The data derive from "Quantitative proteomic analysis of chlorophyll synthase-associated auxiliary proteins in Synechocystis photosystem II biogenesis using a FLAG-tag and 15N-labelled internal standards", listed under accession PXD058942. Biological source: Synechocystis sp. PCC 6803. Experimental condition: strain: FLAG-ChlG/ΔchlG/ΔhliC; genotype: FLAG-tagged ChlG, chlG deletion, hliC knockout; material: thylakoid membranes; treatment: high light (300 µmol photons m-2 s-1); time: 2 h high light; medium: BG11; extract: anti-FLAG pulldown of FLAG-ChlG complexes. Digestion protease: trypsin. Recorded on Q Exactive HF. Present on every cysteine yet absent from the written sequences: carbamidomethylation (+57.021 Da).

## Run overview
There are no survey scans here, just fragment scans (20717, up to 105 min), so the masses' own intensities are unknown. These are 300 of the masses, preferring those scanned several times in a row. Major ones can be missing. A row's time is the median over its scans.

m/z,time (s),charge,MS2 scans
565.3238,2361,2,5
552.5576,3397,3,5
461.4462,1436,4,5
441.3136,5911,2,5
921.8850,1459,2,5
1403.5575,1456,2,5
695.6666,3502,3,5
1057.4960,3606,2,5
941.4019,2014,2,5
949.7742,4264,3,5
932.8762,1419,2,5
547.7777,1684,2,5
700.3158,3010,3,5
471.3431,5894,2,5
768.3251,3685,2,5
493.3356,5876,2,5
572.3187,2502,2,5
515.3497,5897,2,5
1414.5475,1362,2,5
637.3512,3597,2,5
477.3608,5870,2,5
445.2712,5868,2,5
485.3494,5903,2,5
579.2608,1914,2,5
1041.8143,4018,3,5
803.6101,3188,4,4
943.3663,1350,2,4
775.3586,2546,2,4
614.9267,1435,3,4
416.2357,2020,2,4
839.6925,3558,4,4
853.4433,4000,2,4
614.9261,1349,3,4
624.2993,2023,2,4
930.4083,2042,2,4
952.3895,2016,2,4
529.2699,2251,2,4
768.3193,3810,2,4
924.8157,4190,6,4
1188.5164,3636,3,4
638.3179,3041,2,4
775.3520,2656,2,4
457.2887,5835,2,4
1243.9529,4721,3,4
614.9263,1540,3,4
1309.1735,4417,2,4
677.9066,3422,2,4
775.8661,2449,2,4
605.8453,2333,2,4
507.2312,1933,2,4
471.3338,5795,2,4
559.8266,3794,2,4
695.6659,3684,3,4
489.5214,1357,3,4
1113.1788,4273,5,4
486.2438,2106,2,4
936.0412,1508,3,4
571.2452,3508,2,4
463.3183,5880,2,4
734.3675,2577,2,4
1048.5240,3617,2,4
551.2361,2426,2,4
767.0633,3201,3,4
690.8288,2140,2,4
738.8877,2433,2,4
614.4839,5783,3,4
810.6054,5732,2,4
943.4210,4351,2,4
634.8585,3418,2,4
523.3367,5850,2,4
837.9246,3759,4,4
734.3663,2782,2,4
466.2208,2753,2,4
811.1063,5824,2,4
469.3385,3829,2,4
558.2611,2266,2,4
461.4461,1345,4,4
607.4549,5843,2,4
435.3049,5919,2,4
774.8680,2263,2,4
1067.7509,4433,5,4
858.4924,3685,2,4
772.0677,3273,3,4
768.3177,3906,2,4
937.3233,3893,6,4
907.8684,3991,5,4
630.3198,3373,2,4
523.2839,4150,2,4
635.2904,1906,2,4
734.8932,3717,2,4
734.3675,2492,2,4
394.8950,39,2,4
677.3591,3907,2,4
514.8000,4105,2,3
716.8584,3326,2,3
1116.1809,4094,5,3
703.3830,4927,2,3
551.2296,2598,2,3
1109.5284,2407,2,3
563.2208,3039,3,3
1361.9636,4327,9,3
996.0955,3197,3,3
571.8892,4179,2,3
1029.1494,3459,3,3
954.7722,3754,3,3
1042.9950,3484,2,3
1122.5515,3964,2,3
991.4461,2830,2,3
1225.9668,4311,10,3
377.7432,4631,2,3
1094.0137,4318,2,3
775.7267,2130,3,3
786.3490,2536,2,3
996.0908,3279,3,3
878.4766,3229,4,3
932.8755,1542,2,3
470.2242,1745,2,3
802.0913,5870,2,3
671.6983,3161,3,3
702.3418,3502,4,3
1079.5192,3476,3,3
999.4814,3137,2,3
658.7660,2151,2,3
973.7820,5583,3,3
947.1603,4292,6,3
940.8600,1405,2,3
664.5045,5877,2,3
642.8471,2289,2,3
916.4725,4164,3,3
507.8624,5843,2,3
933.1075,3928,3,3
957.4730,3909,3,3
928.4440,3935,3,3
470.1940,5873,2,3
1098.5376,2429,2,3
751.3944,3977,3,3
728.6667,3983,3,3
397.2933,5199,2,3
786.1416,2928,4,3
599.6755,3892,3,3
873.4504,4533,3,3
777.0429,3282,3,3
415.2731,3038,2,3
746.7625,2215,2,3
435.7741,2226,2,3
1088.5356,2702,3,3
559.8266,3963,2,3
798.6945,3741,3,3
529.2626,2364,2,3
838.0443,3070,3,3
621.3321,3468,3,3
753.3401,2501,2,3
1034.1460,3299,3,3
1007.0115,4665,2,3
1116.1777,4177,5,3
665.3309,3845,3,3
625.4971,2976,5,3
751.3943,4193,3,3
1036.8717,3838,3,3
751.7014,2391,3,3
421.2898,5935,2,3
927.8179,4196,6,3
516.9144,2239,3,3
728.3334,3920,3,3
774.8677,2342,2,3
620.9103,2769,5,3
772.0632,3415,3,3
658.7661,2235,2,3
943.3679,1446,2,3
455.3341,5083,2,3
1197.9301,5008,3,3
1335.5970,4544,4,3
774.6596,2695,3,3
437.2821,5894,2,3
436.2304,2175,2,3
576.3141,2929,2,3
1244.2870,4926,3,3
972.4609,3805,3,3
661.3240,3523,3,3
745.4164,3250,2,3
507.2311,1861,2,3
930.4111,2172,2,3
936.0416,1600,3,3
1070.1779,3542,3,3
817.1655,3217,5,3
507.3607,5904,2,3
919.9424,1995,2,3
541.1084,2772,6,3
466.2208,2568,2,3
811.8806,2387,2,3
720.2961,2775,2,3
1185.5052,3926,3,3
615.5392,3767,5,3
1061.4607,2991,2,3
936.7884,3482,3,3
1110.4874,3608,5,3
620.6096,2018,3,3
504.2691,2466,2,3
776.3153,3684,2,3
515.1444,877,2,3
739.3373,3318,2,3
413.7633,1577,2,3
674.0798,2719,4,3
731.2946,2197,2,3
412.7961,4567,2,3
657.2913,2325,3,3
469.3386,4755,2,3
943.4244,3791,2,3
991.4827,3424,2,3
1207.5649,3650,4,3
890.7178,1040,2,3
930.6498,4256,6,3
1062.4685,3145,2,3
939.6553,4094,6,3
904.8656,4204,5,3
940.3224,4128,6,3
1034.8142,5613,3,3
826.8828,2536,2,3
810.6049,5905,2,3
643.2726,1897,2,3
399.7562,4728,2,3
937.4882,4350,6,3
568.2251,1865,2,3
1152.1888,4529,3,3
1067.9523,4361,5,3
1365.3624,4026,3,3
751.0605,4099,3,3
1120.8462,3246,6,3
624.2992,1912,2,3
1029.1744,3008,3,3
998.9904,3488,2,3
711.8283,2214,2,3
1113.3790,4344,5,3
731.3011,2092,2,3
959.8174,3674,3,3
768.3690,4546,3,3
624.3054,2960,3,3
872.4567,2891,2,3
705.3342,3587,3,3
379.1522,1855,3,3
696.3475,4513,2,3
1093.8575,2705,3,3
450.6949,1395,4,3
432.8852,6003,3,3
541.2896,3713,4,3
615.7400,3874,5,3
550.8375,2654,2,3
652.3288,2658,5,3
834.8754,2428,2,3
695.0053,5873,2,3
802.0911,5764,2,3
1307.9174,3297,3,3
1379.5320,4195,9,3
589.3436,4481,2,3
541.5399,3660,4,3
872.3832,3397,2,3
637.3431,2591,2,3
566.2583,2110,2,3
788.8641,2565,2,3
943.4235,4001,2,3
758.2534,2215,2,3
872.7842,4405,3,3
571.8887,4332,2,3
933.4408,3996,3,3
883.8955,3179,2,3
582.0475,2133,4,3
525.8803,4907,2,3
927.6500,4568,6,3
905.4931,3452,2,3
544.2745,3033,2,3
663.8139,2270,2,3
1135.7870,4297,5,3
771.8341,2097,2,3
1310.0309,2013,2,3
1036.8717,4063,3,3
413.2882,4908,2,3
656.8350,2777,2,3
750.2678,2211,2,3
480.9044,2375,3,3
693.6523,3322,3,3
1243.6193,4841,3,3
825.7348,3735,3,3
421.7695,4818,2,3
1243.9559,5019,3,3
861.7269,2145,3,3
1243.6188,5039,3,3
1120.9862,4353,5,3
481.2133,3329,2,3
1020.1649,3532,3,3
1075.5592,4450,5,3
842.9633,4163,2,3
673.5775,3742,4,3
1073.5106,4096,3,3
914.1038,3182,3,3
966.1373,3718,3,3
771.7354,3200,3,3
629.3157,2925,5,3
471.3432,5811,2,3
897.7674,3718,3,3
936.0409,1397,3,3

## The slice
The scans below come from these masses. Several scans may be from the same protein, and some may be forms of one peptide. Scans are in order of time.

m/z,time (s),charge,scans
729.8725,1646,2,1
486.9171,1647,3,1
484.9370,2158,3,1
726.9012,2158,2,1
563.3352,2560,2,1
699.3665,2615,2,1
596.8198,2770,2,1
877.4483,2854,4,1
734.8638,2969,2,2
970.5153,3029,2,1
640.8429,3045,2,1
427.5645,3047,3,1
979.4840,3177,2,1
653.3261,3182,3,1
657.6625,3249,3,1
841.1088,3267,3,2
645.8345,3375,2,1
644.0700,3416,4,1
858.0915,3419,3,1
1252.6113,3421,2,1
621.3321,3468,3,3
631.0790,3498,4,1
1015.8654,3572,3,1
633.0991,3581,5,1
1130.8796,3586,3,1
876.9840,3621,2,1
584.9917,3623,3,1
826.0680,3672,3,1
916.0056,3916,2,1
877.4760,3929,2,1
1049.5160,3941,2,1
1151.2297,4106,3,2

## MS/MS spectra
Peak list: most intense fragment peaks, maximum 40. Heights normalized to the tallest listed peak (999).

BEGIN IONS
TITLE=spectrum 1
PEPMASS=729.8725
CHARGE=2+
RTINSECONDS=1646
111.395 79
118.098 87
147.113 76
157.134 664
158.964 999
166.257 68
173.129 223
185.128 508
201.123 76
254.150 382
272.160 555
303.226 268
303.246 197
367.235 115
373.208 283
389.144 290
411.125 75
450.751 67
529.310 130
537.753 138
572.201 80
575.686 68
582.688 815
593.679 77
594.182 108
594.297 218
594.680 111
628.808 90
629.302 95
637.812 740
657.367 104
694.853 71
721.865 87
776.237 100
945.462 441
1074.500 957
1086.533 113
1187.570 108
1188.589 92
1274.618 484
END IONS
Marked peaks: y_1 147.113; y_3 373.208; y_4 529.310; y_5 657.367; y_7 945.462; y_8 1074.500; y_8²⁺ 537.753; y_9²⁺ 594.297; y_10 1274.618; y_10²⁺ 637.812; b_2 185.128; b_3 272.160; b_9 1086.533; y_10-H2O²⁺ 628.808; y_10-NH3²⁺ 629.302; b_3-H2O 254.150; b_4-H2O 367.235; a_2 157.134; internal LS-CO 173.129; internal LS 201.123
Candidates, best first:
- ALSIECQQRPEK (confidence 0.99)
Source protein: Large ribosomal subunit protein bL25 (rplY, P73289)

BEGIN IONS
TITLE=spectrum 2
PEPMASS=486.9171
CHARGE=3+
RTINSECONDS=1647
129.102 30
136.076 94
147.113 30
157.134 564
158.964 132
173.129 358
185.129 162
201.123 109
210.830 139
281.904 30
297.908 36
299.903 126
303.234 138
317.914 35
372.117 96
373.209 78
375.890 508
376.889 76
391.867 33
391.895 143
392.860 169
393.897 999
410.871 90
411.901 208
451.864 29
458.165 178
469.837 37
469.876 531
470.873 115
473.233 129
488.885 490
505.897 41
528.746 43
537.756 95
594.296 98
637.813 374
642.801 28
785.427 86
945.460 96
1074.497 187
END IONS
The same neutral mass as scan 1, at another charge and at about the same time. Shared peaks include that scan's b_2, y_1, y_3, y_7, y_8, y_8²⁺, y_9²⁺ and y_10²⁺.
Marked peaks: y_1 147.113; y_3 373.209; y_6 785.427; y_7 945.460; y_7²⁺ 473.233; y_8 1074.497; y_8²⁺ 537.756; y_9²⁺ 594.296; y_10²⁺ 637.813; b_2 185.129; y_1-H2O 129.102; y_8-H2O²⁺ 528.746; a_2 157.134
Candidates, best first:
- ALSIECQQRPEK (confidence 0.99)
Source protein: Large ribosomal subunit protein bL25 (rplY, P73289)

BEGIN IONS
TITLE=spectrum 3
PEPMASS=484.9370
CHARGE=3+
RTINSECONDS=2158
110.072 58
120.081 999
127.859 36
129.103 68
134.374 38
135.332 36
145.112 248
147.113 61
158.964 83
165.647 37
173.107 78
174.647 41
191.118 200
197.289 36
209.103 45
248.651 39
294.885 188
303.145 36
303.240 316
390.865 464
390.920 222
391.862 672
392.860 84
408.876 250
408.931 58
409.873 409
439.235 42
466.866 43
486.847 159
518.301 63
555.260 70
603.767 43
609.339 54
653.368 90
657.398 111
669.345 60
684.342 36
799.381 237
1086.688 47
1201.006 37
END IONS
Marked peaks: y_1 147.113; y_6 657.398; y_9²⁺ 518.301; y_12²⁺ 653.368; y_1-H2O 129.103; y_11-NH3²⁺ 609.339; a_2 191.118; immonium H 110.072; immonium F 120.081
Candidates, best first:
- FAQAHLQPNSVLK (confidence 0.90)
Source protein: Penicillin-binding protein 4 (pbp, P74200)

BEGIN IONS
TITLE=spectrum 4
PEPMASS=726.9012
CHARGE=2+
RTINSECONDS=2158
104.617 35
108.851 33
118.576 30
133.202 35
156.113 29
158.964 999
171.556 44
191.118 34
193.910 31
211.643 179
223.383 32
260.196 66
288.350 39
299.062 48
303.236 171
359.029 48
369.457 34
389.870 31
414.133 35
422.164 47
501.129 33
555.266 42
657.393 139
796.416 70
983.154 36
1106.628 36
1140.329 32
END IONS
Marked peaks: y_2 260.196; y_6 657.393; y_10 1106.628; b_5 555.266; a_2 191.118
Candidates, best first:
- FAQAHLQPNSVLK (confidence 0.90)
Source protein: Penicillin-binding protein 4 (pbp, P74200)

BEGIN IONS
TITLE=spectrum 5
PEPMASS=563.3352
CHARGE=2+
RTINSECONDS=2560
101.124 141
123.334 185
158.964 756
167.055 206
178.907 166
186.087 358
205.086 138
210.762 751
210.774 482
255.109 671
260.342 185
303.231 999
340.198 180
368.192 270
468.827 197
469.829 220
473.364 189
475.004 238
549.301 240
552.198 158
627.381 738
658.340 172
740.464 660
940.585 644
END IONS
Marked peaks: y_6 627.381; y_7 740.464; y_9 940.585; b_2 186.087; b_3-H2O 255.109; b_4-H2O 368.192
Candidates, best first:
- GQSLIGPNVIK (confidence 0.90)
Source protein: Sll1150 protein (sll1150, P73793)

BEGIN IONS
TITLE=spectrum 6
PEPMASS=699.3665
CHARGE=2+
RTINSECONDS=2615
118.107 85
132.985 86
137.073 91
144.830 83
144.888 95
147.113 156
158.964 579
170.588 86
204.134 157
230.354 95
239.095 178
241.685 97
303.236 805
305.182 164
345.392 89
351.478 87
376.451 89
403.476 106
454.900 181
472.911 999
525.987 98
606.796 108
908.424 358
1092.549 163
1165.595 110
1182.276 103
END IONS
Marked peaks: y_1 147.113; y_2 204.134; y_3 305.182; b_7 908.424; b_9 1092.549
Candidates, best first:
- VRDFQFDLATGK isolated at M+1 (confidence 0.90)
Source protein: Slr1220 protein (slr1220, P73463)

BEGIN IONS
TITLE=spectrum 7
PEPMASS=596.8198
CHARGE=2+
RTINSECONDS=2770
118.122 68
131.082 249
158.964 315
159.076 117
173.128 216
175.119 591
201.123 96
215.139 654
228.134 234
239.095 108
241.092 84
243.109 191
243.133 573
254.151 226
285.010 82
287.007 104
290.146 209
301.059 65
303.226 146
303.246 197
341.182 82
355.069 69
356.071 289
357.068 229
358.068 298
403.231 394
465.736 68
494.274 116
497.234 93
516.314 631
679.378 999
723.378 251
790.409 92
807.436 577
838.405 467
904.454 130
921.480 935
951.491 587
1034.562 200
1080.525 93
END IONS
Marked peaks: y_1 175.119; y_2 290.146; y_3 403.231; y_4 516.314; y_5 679.378; y_6 807.436; y_7 921.480; y_8 1034.562; b_2 159.076; b_7 790.409; y_7-NH3 904.454; b_3-H2O 254.151; b_5-NH3 497.234; a_2 131.082; internal SL-CO 173.128; internal SL 201.123; internal LN 228.134; internal NQ 243.109
Candidates, best first:
- ASLNQYLIDR (confidence 0.99)
Source protein: Penicillin-binding protein 4 (pbp, P74200)

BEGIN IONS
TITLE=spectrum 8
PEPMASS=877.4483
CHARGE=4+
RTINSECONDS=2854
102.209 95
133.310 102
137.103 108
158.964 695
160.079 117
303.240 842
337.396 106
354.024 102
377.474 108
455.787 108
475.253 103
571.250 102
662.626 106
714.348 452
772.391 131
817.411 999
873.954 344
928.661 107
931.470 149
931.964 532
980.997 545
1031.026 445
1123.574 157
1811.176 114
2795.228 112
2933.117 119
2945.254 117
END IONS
Marked peaks: y_14²⁺ 817.411; y_15²⁺ 873.954; y_16²⁺ 931.470; y_17²⁺ 980.997; b_14²⁺ 772.391; b_13-NH3²⁺ 714.348; y_16²⁺+i 931.964
Candidates, best first:
- QLVCHGHITVNGQVVDIPSYQCRPGDIVSVR isolated at M+3 (confidence 0.60)
Source protein: Small ribosomal subunit protein uS4 (rpsD, P48939), if the peptide is right

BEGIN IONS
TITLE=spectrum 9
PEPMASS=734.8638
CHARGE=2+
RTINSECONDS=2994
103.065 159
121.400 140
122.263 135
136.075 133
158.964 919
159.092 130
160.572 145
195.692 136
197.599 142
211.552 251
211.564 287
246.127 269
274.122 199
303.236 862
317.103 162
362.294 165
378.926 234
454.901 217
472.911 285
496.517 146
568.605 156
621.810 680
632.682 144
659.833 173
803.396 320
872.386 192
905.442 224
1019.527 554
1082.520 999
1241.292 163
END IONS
Marked peaks: y_8 872.386; y_10 1082.520; b_2 274.122; a_2 246.127
Candidates, best first:
- CLIPLPDQNDGAR (confidence 0.75)
Source protein: Slr0552 protein (slr0552, Q55514), if the peptide is right

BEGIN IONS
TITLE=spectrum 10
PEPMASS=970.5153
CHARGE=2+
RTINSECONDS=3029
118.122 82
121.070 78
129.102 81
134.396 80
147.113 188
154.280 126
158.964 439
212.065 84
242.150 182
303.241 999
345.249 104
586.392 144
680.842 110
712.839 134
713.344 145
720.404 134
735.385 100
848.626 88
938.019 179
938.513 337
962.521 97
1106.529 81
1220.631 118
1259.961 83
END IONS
Marked peaks: y_1 147.113; y_3 345.249; y_6 586.392; y_10 1106.529; y_13²⁺ 735.385; b_2 242.150; b_6 720.404; b_8 962.521; b_12²⁺ 712.839; y_1-H2O 129.102; precursor-CH4SO²⁺ 938.019; b_12²⁺+i 713.344; precursor-CH4SO²⁺+i 938.513
Candidates, best first:
- LQVEHLIEM[Oxidation]EDAAVVVK isolated at M+1 (confidence 0.99)
Source protein: Sll1106 protein (sll1106, P74720)

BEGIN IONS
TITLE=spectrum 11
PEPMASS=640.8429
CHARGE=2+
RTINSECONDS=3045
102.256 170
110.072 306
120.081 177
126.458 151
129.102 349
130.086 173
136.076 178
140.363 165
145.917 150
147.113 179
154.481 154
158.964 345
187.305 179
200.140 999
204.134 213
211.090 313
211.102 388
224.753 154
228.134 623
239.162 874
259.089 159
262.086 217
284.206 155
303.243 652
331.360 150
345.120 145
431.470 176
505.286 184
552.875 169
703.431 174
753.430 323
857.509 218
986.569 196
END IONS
Marked peaks: y_1 147.113; y_2 204.134; y_7 753.430; b_2 228.134; y_1-H2O 129.102; y_1-NH3 130.086; a_2 200.140; immonium H 110.072; immonium F 120.081; immonium Y 136.076
Candidates, best first:
- NLYHLAFFAGK (confidence 0.90)
Source protein: Large ribosomal subunit protein bL25 (rplY, P73289)

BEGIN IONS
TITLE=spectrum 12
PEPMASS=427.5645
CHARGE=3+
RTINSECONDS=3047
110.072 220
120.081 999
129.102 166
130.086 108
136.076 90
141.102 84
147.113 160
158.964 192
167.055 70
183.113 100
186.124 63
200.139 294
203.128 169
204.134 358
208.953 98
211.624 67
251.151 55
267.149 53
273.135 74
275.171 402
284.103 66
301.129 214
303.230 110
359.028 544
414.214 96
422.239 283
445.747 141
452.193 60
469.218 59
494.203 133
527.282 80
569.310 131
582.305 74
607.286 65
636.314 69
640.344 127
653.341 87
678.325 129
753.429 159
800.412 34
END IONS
Same neutral mass as scan 11, at another charge and at about the same time. The peaks in common include scan 11's y_1, y_2 and y_7.
Marked peaks: y_1 147.113; y_2 204.134; y_3 275.171; y_4 422.239; y_4²⁺ 211.624; y_5 569.310; y_6 640.344; y_7 753.429; y_8²⁺ 445.747; y_9²⁺ 527.282; y_1-H2O 129.102; y_1-NH3 130.086; y_2-H2O 186.124; a_2 200.139; internal HL 251.151; internal YH-CO 273.135; internal YH 301.129; internal LYH 414.214; immonium H 110.072; immonium F 120.081; immonium Y 136.076
Candidates, best first:
- NLYHLAFFAGK (confidence 0.99)
Source protein: Large ribosomal subunit protein bL25 (rplY, P73289)

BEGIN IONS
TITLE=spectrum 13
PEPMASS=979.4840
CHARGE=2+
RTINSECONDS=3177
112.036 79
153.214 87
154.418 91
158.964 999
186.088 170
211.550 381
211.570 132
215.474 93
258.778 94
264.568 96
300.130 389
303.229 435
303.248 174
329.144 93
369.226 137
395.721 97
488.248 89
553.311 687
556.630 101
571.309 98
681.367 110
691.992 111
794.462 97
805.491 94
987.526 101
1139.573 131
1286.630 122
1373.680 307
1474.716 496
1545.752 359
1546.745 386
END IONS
Marked peaks: y_3 369.226; y_5 553.311; y_6 681.367; y_7 794.462; y_10 1139.573; y_11 1286.630; y_12 1373.680; y_13 1474.716; y_14 1545.752; b_2 186.088; b_3 300.130; y_14+i 1546.745
Candidates, best first:
- ANNLATSFTEDLQPSPPR (confidence 0.99)
Source protein: Penicillin-binding protein 4 (pbp, P74200)

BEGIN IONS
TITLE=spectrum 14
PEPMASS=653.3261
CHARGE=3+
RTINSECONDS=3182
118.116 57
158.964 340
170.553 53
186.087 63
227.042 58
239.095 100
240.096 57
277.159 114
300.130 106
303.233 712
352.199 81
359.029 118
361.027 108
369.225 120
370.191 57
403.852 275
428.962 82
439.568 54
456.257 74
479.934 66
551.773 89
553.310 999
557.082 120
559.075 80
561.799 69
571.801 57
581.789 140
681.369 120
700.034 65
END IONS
Same neutral mass as scan 13, at another charge and at about the same time. Shared peaks include scan 13's b_2, b_3, y_3, y_5 and y_6.
Marked peaks: y_3 369.225; y_4 456.257; y_5 553.310; y_5²⁺ 277.159; y_6 681.369; b_2 186.087; b_3 300.130; y_3-NH3 352.199
Candidates, best first:
- ANNLATSFTEDLQPSPPR (confidence 0.90)
Source protein: Penicillin-binding protein 4 (pbp, P74200)

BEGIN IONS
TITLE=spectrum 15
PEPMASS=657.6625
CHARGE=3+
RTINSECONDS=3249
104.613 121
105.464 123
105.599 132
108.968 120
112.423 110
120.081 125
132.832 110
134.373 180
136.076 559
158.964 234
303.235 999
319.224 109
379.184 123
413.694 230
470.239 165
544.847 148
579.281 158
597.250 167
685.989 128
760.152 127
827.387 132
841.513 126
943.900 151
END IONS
Marked peaks: y_5 579.281; b_8²⁺ 379.184; b_9-H2O²⁺ 413.694; b_10-H2O²⁺ 470.239; immonium F 120.081; immonium Y 136.076
Candidates, best first:
- HFTATGAASLYASLADM[Oxidation]VK isolated at M+1 (confidence 0.60)
Source protein: Penicillin-binding protein 4 (pbp, P74200), if the peptide is right

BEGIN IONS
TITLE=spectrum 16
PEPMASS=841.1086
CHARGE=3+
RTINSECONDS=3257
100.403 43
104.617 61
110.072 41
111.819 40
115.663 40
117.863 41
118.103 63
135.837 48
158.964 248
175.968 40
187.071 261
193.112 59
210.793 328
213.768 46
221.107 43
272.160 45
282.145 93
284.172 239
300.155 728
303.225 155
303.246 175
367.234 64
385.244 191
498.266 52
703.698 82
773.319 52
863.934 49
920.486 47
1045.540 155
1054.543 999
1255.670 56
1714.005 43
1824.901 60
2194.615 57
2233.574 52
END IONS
Marked peaks: y_2 284.172; y_4 498.266; y_20²⁺ 1054.543; b_2 187.071; b_3 300.155; y_20-H2O²⁺ 1045.540; b_3-H2O 282.145; a_3 272.160; immonium H 110.072
Candidates, best first:
- EGLIPATLYGHNGAESISLVVDHK isolated at M+1 (confidence 0.60)
Source protein: Large ribosomal subunit protein bL25 (rplY, P73289), if the peptide is right

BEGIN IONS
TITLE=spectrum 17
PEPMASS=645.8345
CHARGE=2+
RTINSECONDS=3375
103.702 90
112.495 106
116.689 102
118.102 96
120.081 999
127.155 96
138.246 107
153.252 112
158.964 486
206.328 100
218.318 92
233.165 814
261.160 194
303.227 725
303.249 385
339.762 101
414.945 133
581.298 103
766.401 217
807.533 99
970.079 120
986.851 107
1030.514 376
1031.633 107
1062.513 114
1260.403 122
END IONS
Marked peaks: y_6 766.401; y_8 1030.514; b_2 261.160; a_2 233.165; immonium F 120.081
Candidates, best first:
- FLTYYELVDK (confidence 0.45)
Source protein: 1,4-alpha-glucan branching enzyme GlgB (glgB, P52981), if the peptide is right

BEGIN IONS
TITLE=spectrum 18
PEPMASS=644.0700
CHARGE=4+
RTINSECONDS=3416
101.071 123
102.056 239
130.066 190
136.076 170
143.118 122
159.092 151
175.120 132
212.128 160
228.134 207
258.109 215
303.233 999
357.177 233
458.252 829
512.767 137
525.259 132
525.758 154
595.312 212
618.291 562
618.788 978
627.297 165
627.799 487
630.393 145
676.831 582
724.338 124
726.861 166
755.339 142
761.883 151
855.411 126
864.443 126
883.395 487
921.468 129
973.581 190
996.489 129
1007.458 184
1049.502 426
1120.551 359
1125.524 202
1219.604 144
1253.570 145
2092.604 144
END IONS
Marked peaks: y_1 175.120; y_3 458.252; y_4 595.312; y_5 755.339; y_6 883.395; y_7 996.489; y_8 1125.524; y_9 1253.570; y_9²⁺ 627.297; y_10²⁺ 676.831; y_12²⁺ 761.883; b_9 1049.502; b_9²⁺ 525.259; b_10 1120.551; b_11 1219.604; y_9-H2O²⁺ 618.291; y_9-NH3²⁺ 618.788; internal VQ 228.134; internal QE 258.109; internal VQE 357.177; immonium Q 101.071; immonium E 102.056; immonium W 159.092; b_9²⁺+i 525.758; y_9²⁺+i 627.799
Candidates, best first:
- IPHLSWEGEAVVQEIQCHPWR isolated at M+2 (confidence 0.99)
Source protein: Large ribosomal subunit protein bL25 (rplY, P73289)

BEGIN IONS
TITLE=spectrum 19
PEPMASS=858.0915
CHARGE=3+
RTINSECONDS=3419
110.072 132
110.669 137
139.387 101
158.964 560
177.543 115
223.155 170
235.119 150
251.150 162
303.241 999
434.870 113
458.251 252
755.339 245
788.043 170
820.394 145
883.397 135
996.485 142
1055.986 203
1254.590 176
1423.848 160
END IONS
Marked peaks: y_3 458.251; y_5 755.339; y_6 883.397; y_7 996.485; y_17²⁺ 1055.986; immonium H 110.072
Candidates, best first:
- IPHLSWEGEAVVQEIQCHPWR isolated at M+1 (confidence 0.90)
Source protein: Large ribosomal subunit protein bL25 (rplY, P73289)

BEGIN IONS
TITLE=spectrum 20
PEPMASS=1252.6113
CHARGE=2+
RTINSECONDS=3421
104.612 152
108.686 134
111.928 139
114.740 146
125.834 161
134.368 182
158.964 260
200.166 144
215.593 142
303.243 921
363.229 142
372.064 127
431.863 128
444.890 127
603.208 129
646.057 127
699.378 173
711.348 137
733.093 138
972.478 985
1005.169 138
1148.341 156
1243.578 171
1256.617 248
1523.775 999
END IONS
Marked peaks: y_8 972.478; y_11 1256.617; y_14 1523.775; precursor-NH3²⁺ 1243.578; internal PSHLEF 711.348
Candidates, best first:
- LVETNM[Oxidation]EFPGLANVPSHLEFDK isolated at M+1 (confidence 0.60)
Source protein: Small ribosomal subunit protein uS4 (rpsD, P48939), if the peptide is right

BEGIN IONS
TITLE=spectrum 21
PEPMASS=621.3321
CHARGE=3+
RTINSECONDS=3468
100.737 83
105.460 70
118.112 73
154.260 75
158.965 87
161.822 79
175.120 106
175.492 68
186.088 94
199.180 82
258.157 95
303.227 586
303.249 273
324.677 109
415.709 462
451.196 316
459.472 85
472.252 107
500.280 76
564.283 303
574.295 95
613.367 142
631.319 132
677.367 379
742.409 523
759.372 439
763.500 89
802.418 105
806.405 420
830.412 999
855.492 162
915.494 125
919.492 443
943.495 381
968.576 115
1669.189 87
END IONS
Marked peaks: y_1 175.120; y_3 451.196; y_4 564.283; y_5 677.367; y_6 806.405; y_7 919.492; b_6 574.295; b_7 631.319; b_8 759.372; b_9 830.412; b_9²⁺ 415.709; b_10 943.495; b_10²⁺ 472.252; y_2-CH4SO 258.157; y_4-CH4SO 500.280; y_5-CH4SO 613.367; y_6-CH4SO 742.409; y_7-CH4SO 855.492; y_8-CH4SO 968.576; a_9 802.418; internal GQ 186.088
Candidates, best first:
- RATGSTGQALLELLEM[Oxidation]R (confidence 0.99)
Source protein: Small ribosomal subunit protein uS4 (rpsD, P48939)

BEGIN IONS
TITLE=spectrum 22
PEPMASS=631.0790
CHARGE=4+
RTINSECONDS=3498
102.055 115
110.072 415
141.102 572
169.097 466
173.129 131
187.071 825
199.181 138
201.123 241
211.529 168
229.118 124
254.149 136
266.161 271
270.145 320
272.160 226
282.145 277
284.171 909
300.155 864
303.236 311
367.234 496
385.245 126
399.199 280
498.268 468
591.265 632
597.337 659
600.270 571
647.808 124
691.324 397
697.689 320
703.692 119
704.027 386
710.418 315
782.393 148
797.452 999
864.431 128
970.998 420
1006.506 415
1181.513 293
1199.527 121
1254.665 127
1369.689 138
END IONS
Marked peaks: y_2 284.171; y_3 399.199; y_4 498.268; y_5 597.337; y_6 710.418; y_7 797.452; y_12 1254.665; y_13 1369.689; y_15²⁺ 782.393; y_18²⁺ 970.998; y_19²⁺ 1006.506; y_20³⁺ 703.692; b_2 187.071; b_3 300.155; y_2-H2O 266.161; b_3-H2O 282.145; a_1 102.055; a_3 272.160; internal PA-CO 141.102; internal PA 169.097; internal SI-CO 173.129; internal SI 201.123; internal PAT 270.145; immonium H 110.072
Candidates, best first:
- EGLIPATLYGHN[Deamidated]GAESISLVVDHK (confidence 0.95)
Source protein: Large ribosomal subunit protein bL25 (rplY, P73289)

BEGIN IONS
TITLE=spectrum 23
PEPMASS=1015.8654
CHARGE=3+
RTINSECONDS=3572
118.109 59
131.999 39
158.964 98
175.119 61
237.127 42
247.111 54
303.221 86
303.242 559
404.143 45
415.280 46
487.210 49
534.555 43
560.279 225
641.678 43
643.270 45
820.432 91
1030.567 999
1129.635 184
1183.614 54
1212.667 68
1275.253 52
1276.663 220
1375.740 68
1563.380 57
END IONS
Marked peaks: y_1 175.119; y_5 560.279; y_7 820.432; y_9 1030.567; y_10 1129.635; y_11 1276.663; y_12 1375.740; y_11-CH4SO 1212.667; b_8-H2O 643.270; internal VM[Oxidation] 247.111
Candidates, best first:
- GDTATGGTKPAILETGAQVM[Oxidation]VPLFIAQGER isolated at M+1 (confidence 0.90)
Source protein: Elongation factor P (efp, Q55119)

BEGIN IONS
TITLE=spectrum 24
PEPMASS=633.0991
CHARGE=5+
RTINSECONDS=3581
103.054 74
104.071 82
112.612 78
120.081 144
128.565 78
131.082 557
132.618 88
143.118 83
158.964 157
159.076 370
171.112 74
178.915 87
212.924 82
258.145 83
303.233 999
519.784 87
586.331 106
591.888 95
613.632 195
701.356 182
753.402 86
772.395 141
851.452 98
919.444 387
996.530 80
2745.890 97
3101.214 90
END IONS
Marked peaks: no ion series assigned
Candidates, best first: no confident match

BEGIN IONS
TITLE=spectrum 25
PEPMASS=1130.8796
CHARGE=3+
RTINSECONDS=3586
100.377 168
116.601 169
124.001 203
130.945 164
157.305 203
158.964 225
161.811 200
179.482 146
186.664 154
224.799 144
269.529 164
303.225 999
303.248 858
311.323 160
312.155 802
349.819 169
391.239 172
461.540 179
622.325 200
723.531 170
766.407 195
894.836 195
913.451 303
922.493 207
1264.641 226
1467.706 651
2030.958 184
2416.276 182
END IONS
Marked peaks: y_6 622.325; y_8 913.451; y_13 1467.706; b_7 766.407; b_9 922.493; b_12 1264.641; internal PVD 312.155
Candidates, best first:
- VDTIHTVGVENVDSGSPVDPENTLYQMASVSK isolated at M+2 (confidence 0.60)
Source protein: Penicillin-binding protein 4 (pbp, P74200), if the peptide is right

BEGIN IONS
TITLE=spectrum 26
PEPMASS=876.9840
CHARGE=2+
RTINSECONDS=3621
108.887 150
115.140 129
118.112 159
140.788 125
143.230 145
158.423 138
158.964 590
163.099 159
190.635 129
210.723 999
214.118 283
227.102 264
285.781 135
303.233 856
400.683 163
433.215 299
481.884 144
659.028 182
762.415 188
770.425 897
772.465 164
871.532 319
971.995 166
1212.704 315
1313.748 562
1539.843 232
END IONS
Marked peaks: y_4 433.215; y_7 772.465; y_8 871.532; y_12 1212.704; y_13 1313.748; y_15 1539.843; y_15²⁺ 770.425; b_2 214.118
Candidates, best first:
- VNPETGNGIVLLLSGNR (confidence 0.90)
Source protein: Penicillin-binding protein 4 (pbp, P74200)

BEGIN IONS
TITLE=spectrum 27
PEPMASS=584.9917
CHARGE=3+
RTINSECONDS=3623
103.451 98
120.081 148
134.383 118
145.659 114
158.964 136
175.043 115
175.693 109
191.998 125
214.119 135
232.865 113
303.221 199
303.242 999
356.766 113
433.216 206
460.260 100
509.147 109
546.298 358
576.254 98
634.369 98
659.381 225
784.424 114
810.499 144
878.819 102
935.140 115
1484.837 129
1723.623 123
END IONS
Marked peaks: y_4 433.216; y_5 546.298; y_6 659.381; b_2 214.119
Candidates, best first:
- VNPETGNGIVLLLSGNR (confidence 0.90)
Source protein: Penicillin-binding protein 4 (pbp, P74200)

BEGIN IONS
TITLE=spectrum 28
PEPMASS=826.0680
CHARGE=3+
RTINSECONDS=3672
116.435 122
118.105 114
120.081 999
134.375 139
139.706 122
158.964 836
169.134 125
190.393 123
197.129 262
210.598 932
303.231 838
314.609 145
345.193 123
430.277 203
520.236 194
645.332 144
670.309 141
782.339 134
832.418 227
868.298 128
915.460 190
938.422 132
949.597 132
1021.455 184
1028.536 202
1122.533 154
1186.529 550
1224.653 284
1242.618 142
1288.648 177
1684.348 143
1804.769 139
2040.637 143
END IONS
Marked peaks: y_7 832.418; y_11 1288.648; immonium F 120.081
Candidates, best first:
- QYQTLLGMDHVELDFQPDAVR isolated at M+1 (confidence 0.35)
- QYQ[Deamidated]TLLGMDHVELDFQPDAVR (confidence 0.05)
Source protein: ATP-dependent Clp protease ATP-binding subunit ClpX (clpX, Q55510), if the peptide is right

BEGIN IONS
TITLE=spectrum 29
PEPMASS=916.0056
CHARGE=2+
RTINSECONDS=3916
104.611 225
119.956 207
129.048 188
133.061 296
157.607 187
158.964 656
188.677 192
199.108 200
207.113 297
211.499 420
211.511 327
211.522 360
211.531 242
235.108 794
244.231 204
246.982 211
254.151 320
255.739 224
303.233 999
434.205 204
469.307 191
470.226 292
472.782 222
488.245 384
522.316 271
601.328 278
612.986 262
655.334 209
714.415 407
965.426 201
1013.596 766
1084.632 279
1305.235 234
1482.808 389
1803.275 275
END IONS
Marked peaks: y_4 488.245; y_5 601.328; y_6 714.415; y_9 1013.596; y_10 1084.632; y_14 1482.808; b_2 235.108; a_2 207.113; internal PTAEA 470.226
Candidates, best first:
- AYLPTAEAVTVLLPTDR isolated at M+1 (confidence 0.90)
Source protein: 1,4-alpha-glucan branching enzyme GlgB (glgB, P52981)

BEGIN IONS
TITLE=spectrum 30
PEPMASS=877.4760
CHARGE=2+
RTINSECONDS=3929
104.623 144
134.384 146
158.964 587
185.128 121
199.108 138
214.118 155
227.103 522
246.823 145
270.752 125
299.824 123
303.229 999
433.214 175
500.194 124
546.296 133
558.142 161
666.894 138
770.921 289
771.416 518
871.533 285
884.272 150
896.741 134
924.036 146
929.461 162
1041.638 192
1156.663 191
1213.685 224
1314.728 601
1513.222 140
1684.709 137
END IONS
Compared with scan 26, the neutral mass is about 0.98 Da heavier. The peaks in common include that scan's b_2, y_4 and y_8. Shifted by that mass, divided by the ion's charge: that scan's y_12 to 1213.685, y_13 to 1314.728, y_15²⁺ to 770.921.
Marked peaks: y_4 433.214; y_5 546.296; y_8 871.533; y_10 1041.638; y_11 1156.663; y_12 1213.685; y_13 1314.728; y_15²⁺ 770.921; b_2 214.118; internal PETGN[Deamidated] 500.194; y_15²⁺+i 771.416
Candidates, best first:
- VNPETGN[Deamidated]GIVLLLSGNR (confidence 0.99)
Source protein: Penicillin-binding protein 4 (pbp, P74200)

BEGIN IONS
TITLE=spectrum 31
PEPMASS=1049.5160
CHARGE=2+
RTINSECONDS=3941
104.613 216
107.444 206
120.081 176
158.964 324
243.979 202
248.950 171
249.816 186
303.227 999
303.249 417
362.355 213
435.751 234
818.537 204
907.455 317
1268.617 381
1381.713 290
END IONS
Marked peaks: y_8 907.455; y_11 1268.617; y_12 1381.713; immonium F 120.081
Candidates, best first:
- SPVDNGFLFDVASPTVYNR (confidence 0.60)
Source protein: Slr0765 protein (slr0765, Q55987), if the peptide is right

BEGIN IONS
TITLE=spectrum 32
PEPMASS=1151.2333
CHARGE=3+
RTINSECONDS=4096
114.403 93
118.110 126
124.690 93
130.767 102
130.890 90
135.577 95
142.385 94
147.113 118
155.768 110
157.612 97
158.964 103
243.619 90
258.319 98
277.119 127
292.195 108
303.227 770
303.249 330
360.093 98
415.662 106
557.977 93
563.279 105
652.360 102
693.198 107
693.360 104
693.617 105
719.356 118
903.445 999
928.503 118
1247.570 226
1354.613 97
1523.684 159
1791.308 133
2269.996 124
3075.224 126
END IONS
Marked peaks: y_1 147.113; y_7 719.356; y_9 903.445; y_12 1247.570; y_14 1523.684; b_9 928.503
Candidates, best first:
- GTLSLQVTQVDGSTGEIAGIFESEQPSDTDLGAK isolated at M+1 (confidence 0.60)
Source protein: Photosystem II extrinsic protein O (psbO, P10549), if the peptide is right

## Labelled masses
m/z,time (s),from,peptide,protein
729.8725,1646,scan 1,ALSIECQQRPEK,rplY
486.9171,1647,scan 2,ALSIECQQRPEK,rplY
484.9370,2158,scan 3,FAQAHLQPNSVLK,pbp
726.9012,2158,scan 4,FAQAHLQPNSVLK,pbp
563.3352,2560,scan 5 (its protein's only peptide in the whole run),GQSLIGPNVIK,Sll1150 protein (P73793) (rests on one peptide)
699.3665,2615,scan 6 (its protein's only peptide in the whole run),VRDFQFDLATGK isolated at M+1,Slr1220 protein (P73463) (rests on one peptide)
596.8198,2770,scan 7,ASLNQYLIDR,pbp
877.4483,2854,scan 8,QLVCHGHITVNGQVVDIPSYQCRPGDIVSVR isolated at M+3 (uncertain),"rpsD, if the peptide is right"
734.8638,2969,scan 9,CLIPLPDQNDGAR (uncertain),"Slr0552 protein (Q55514), if the peptide is right"
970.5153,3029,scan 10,LQVEHLIEM[Oxidation]EDAAVVVK isolated at M+1,Sll1106 protein (P74720)
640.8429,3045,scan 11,NLYHLAFFAGK,rplY
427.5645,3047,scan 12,NLYHLAFFAGK,rplY
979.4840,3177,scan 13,ANNLATSFTEDLQPSPPR,pbp
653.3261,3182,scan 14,ANNLATSFTEDLQPSPPR,pbp
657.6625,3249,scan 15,HFTATGAASLYASLADM[Oxidation]VK isolated at M+1 (uncertain),"pbp, if the peptide is right"
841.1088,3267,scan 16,EGLIPATLYGHNGAESISLVVDHK isolated at M+1 (uncertain),"rplY, if the peptide is right"
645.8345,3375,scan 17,FLTYYELVDK (only a guess),"glgB, if the peptide is right"
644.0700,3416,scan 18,IPHLSWEGEAVVQEIQCHPWR isolated at M+2,rplY
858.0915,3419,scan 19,IPHLSWEGEAVVQEIQCHPWR isolated at M+1,rplY
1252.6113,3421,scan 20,LVETNM[Oxidation]EFPGLANVPSHLEFDK isolated at M+1 (uncertain),"rpsD, if the peptide is right"
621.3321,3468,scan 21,RATGSTGQALLELLEM[Oxidation]R,rpsD
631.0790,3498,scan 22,EGLIPATLYGHN[Deamidated]GAESISLVVDHK,rplY
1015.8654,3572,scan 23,GDTATGGTKPAILETGAQVM[Oxidation]VPLFIAQGER isolated at M+1,efp
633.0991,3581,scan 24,unassigned,-
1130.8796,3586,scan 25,VDTIHTVGVENVDSGSPVDPENTLYQMASVSK isolated at M+2 (uncertain),"pbp, if the peptide is right"
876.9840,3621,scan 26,VNPETGNGIVLLLSGNR,pbp
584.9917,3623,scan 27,VNPETGNGIVLLLSGNR,pbp
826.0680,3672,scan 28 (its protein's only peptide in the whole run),QYQTLLGMDHVELDFQPDAVR isolated at M+1 (only a guess),"clpX, if the peptide is right (rests on one peptide)"
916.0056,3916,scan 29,AYLPTAEAVTVLLPTDR isolated at M+1,glgB
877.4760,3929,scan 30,VNPETGN[Deamidated]GIVLLLSGNR,pbp
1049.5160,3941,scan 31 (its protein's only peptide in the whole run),SPVDNGFLFDVASPTVYNR (uncertain),"Slr0765 protein (Q55987), if the peptide is right (rests on one peptide)"
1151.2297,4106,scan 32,GTLSLQVTQVDGSTGEIAGIFESEQPSDTDLGAK isolated at M+1 (uncertain),"psbO, if the peptide is right"

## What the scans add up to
- Scans 1, 2, 11, 12, 18, 19 and 22: 4 peptides of Large ribosomal subunit protein bL25 (rplY, P73289). These scans cover residues 2-13, 22-45, 65-85 and 87-97 of its 98 residues. Scan 16 may belong here too.
- Scans 3, 4, 7, 13, 14, 26, 27 and 30: 4 peptides of Penicillin-binding protein 4 (pbp, P74200). These scans cover residues 23-32, 236-253, 273-285 and 336-352 of its 414 residues. Scans 15 and 25 may belong here too.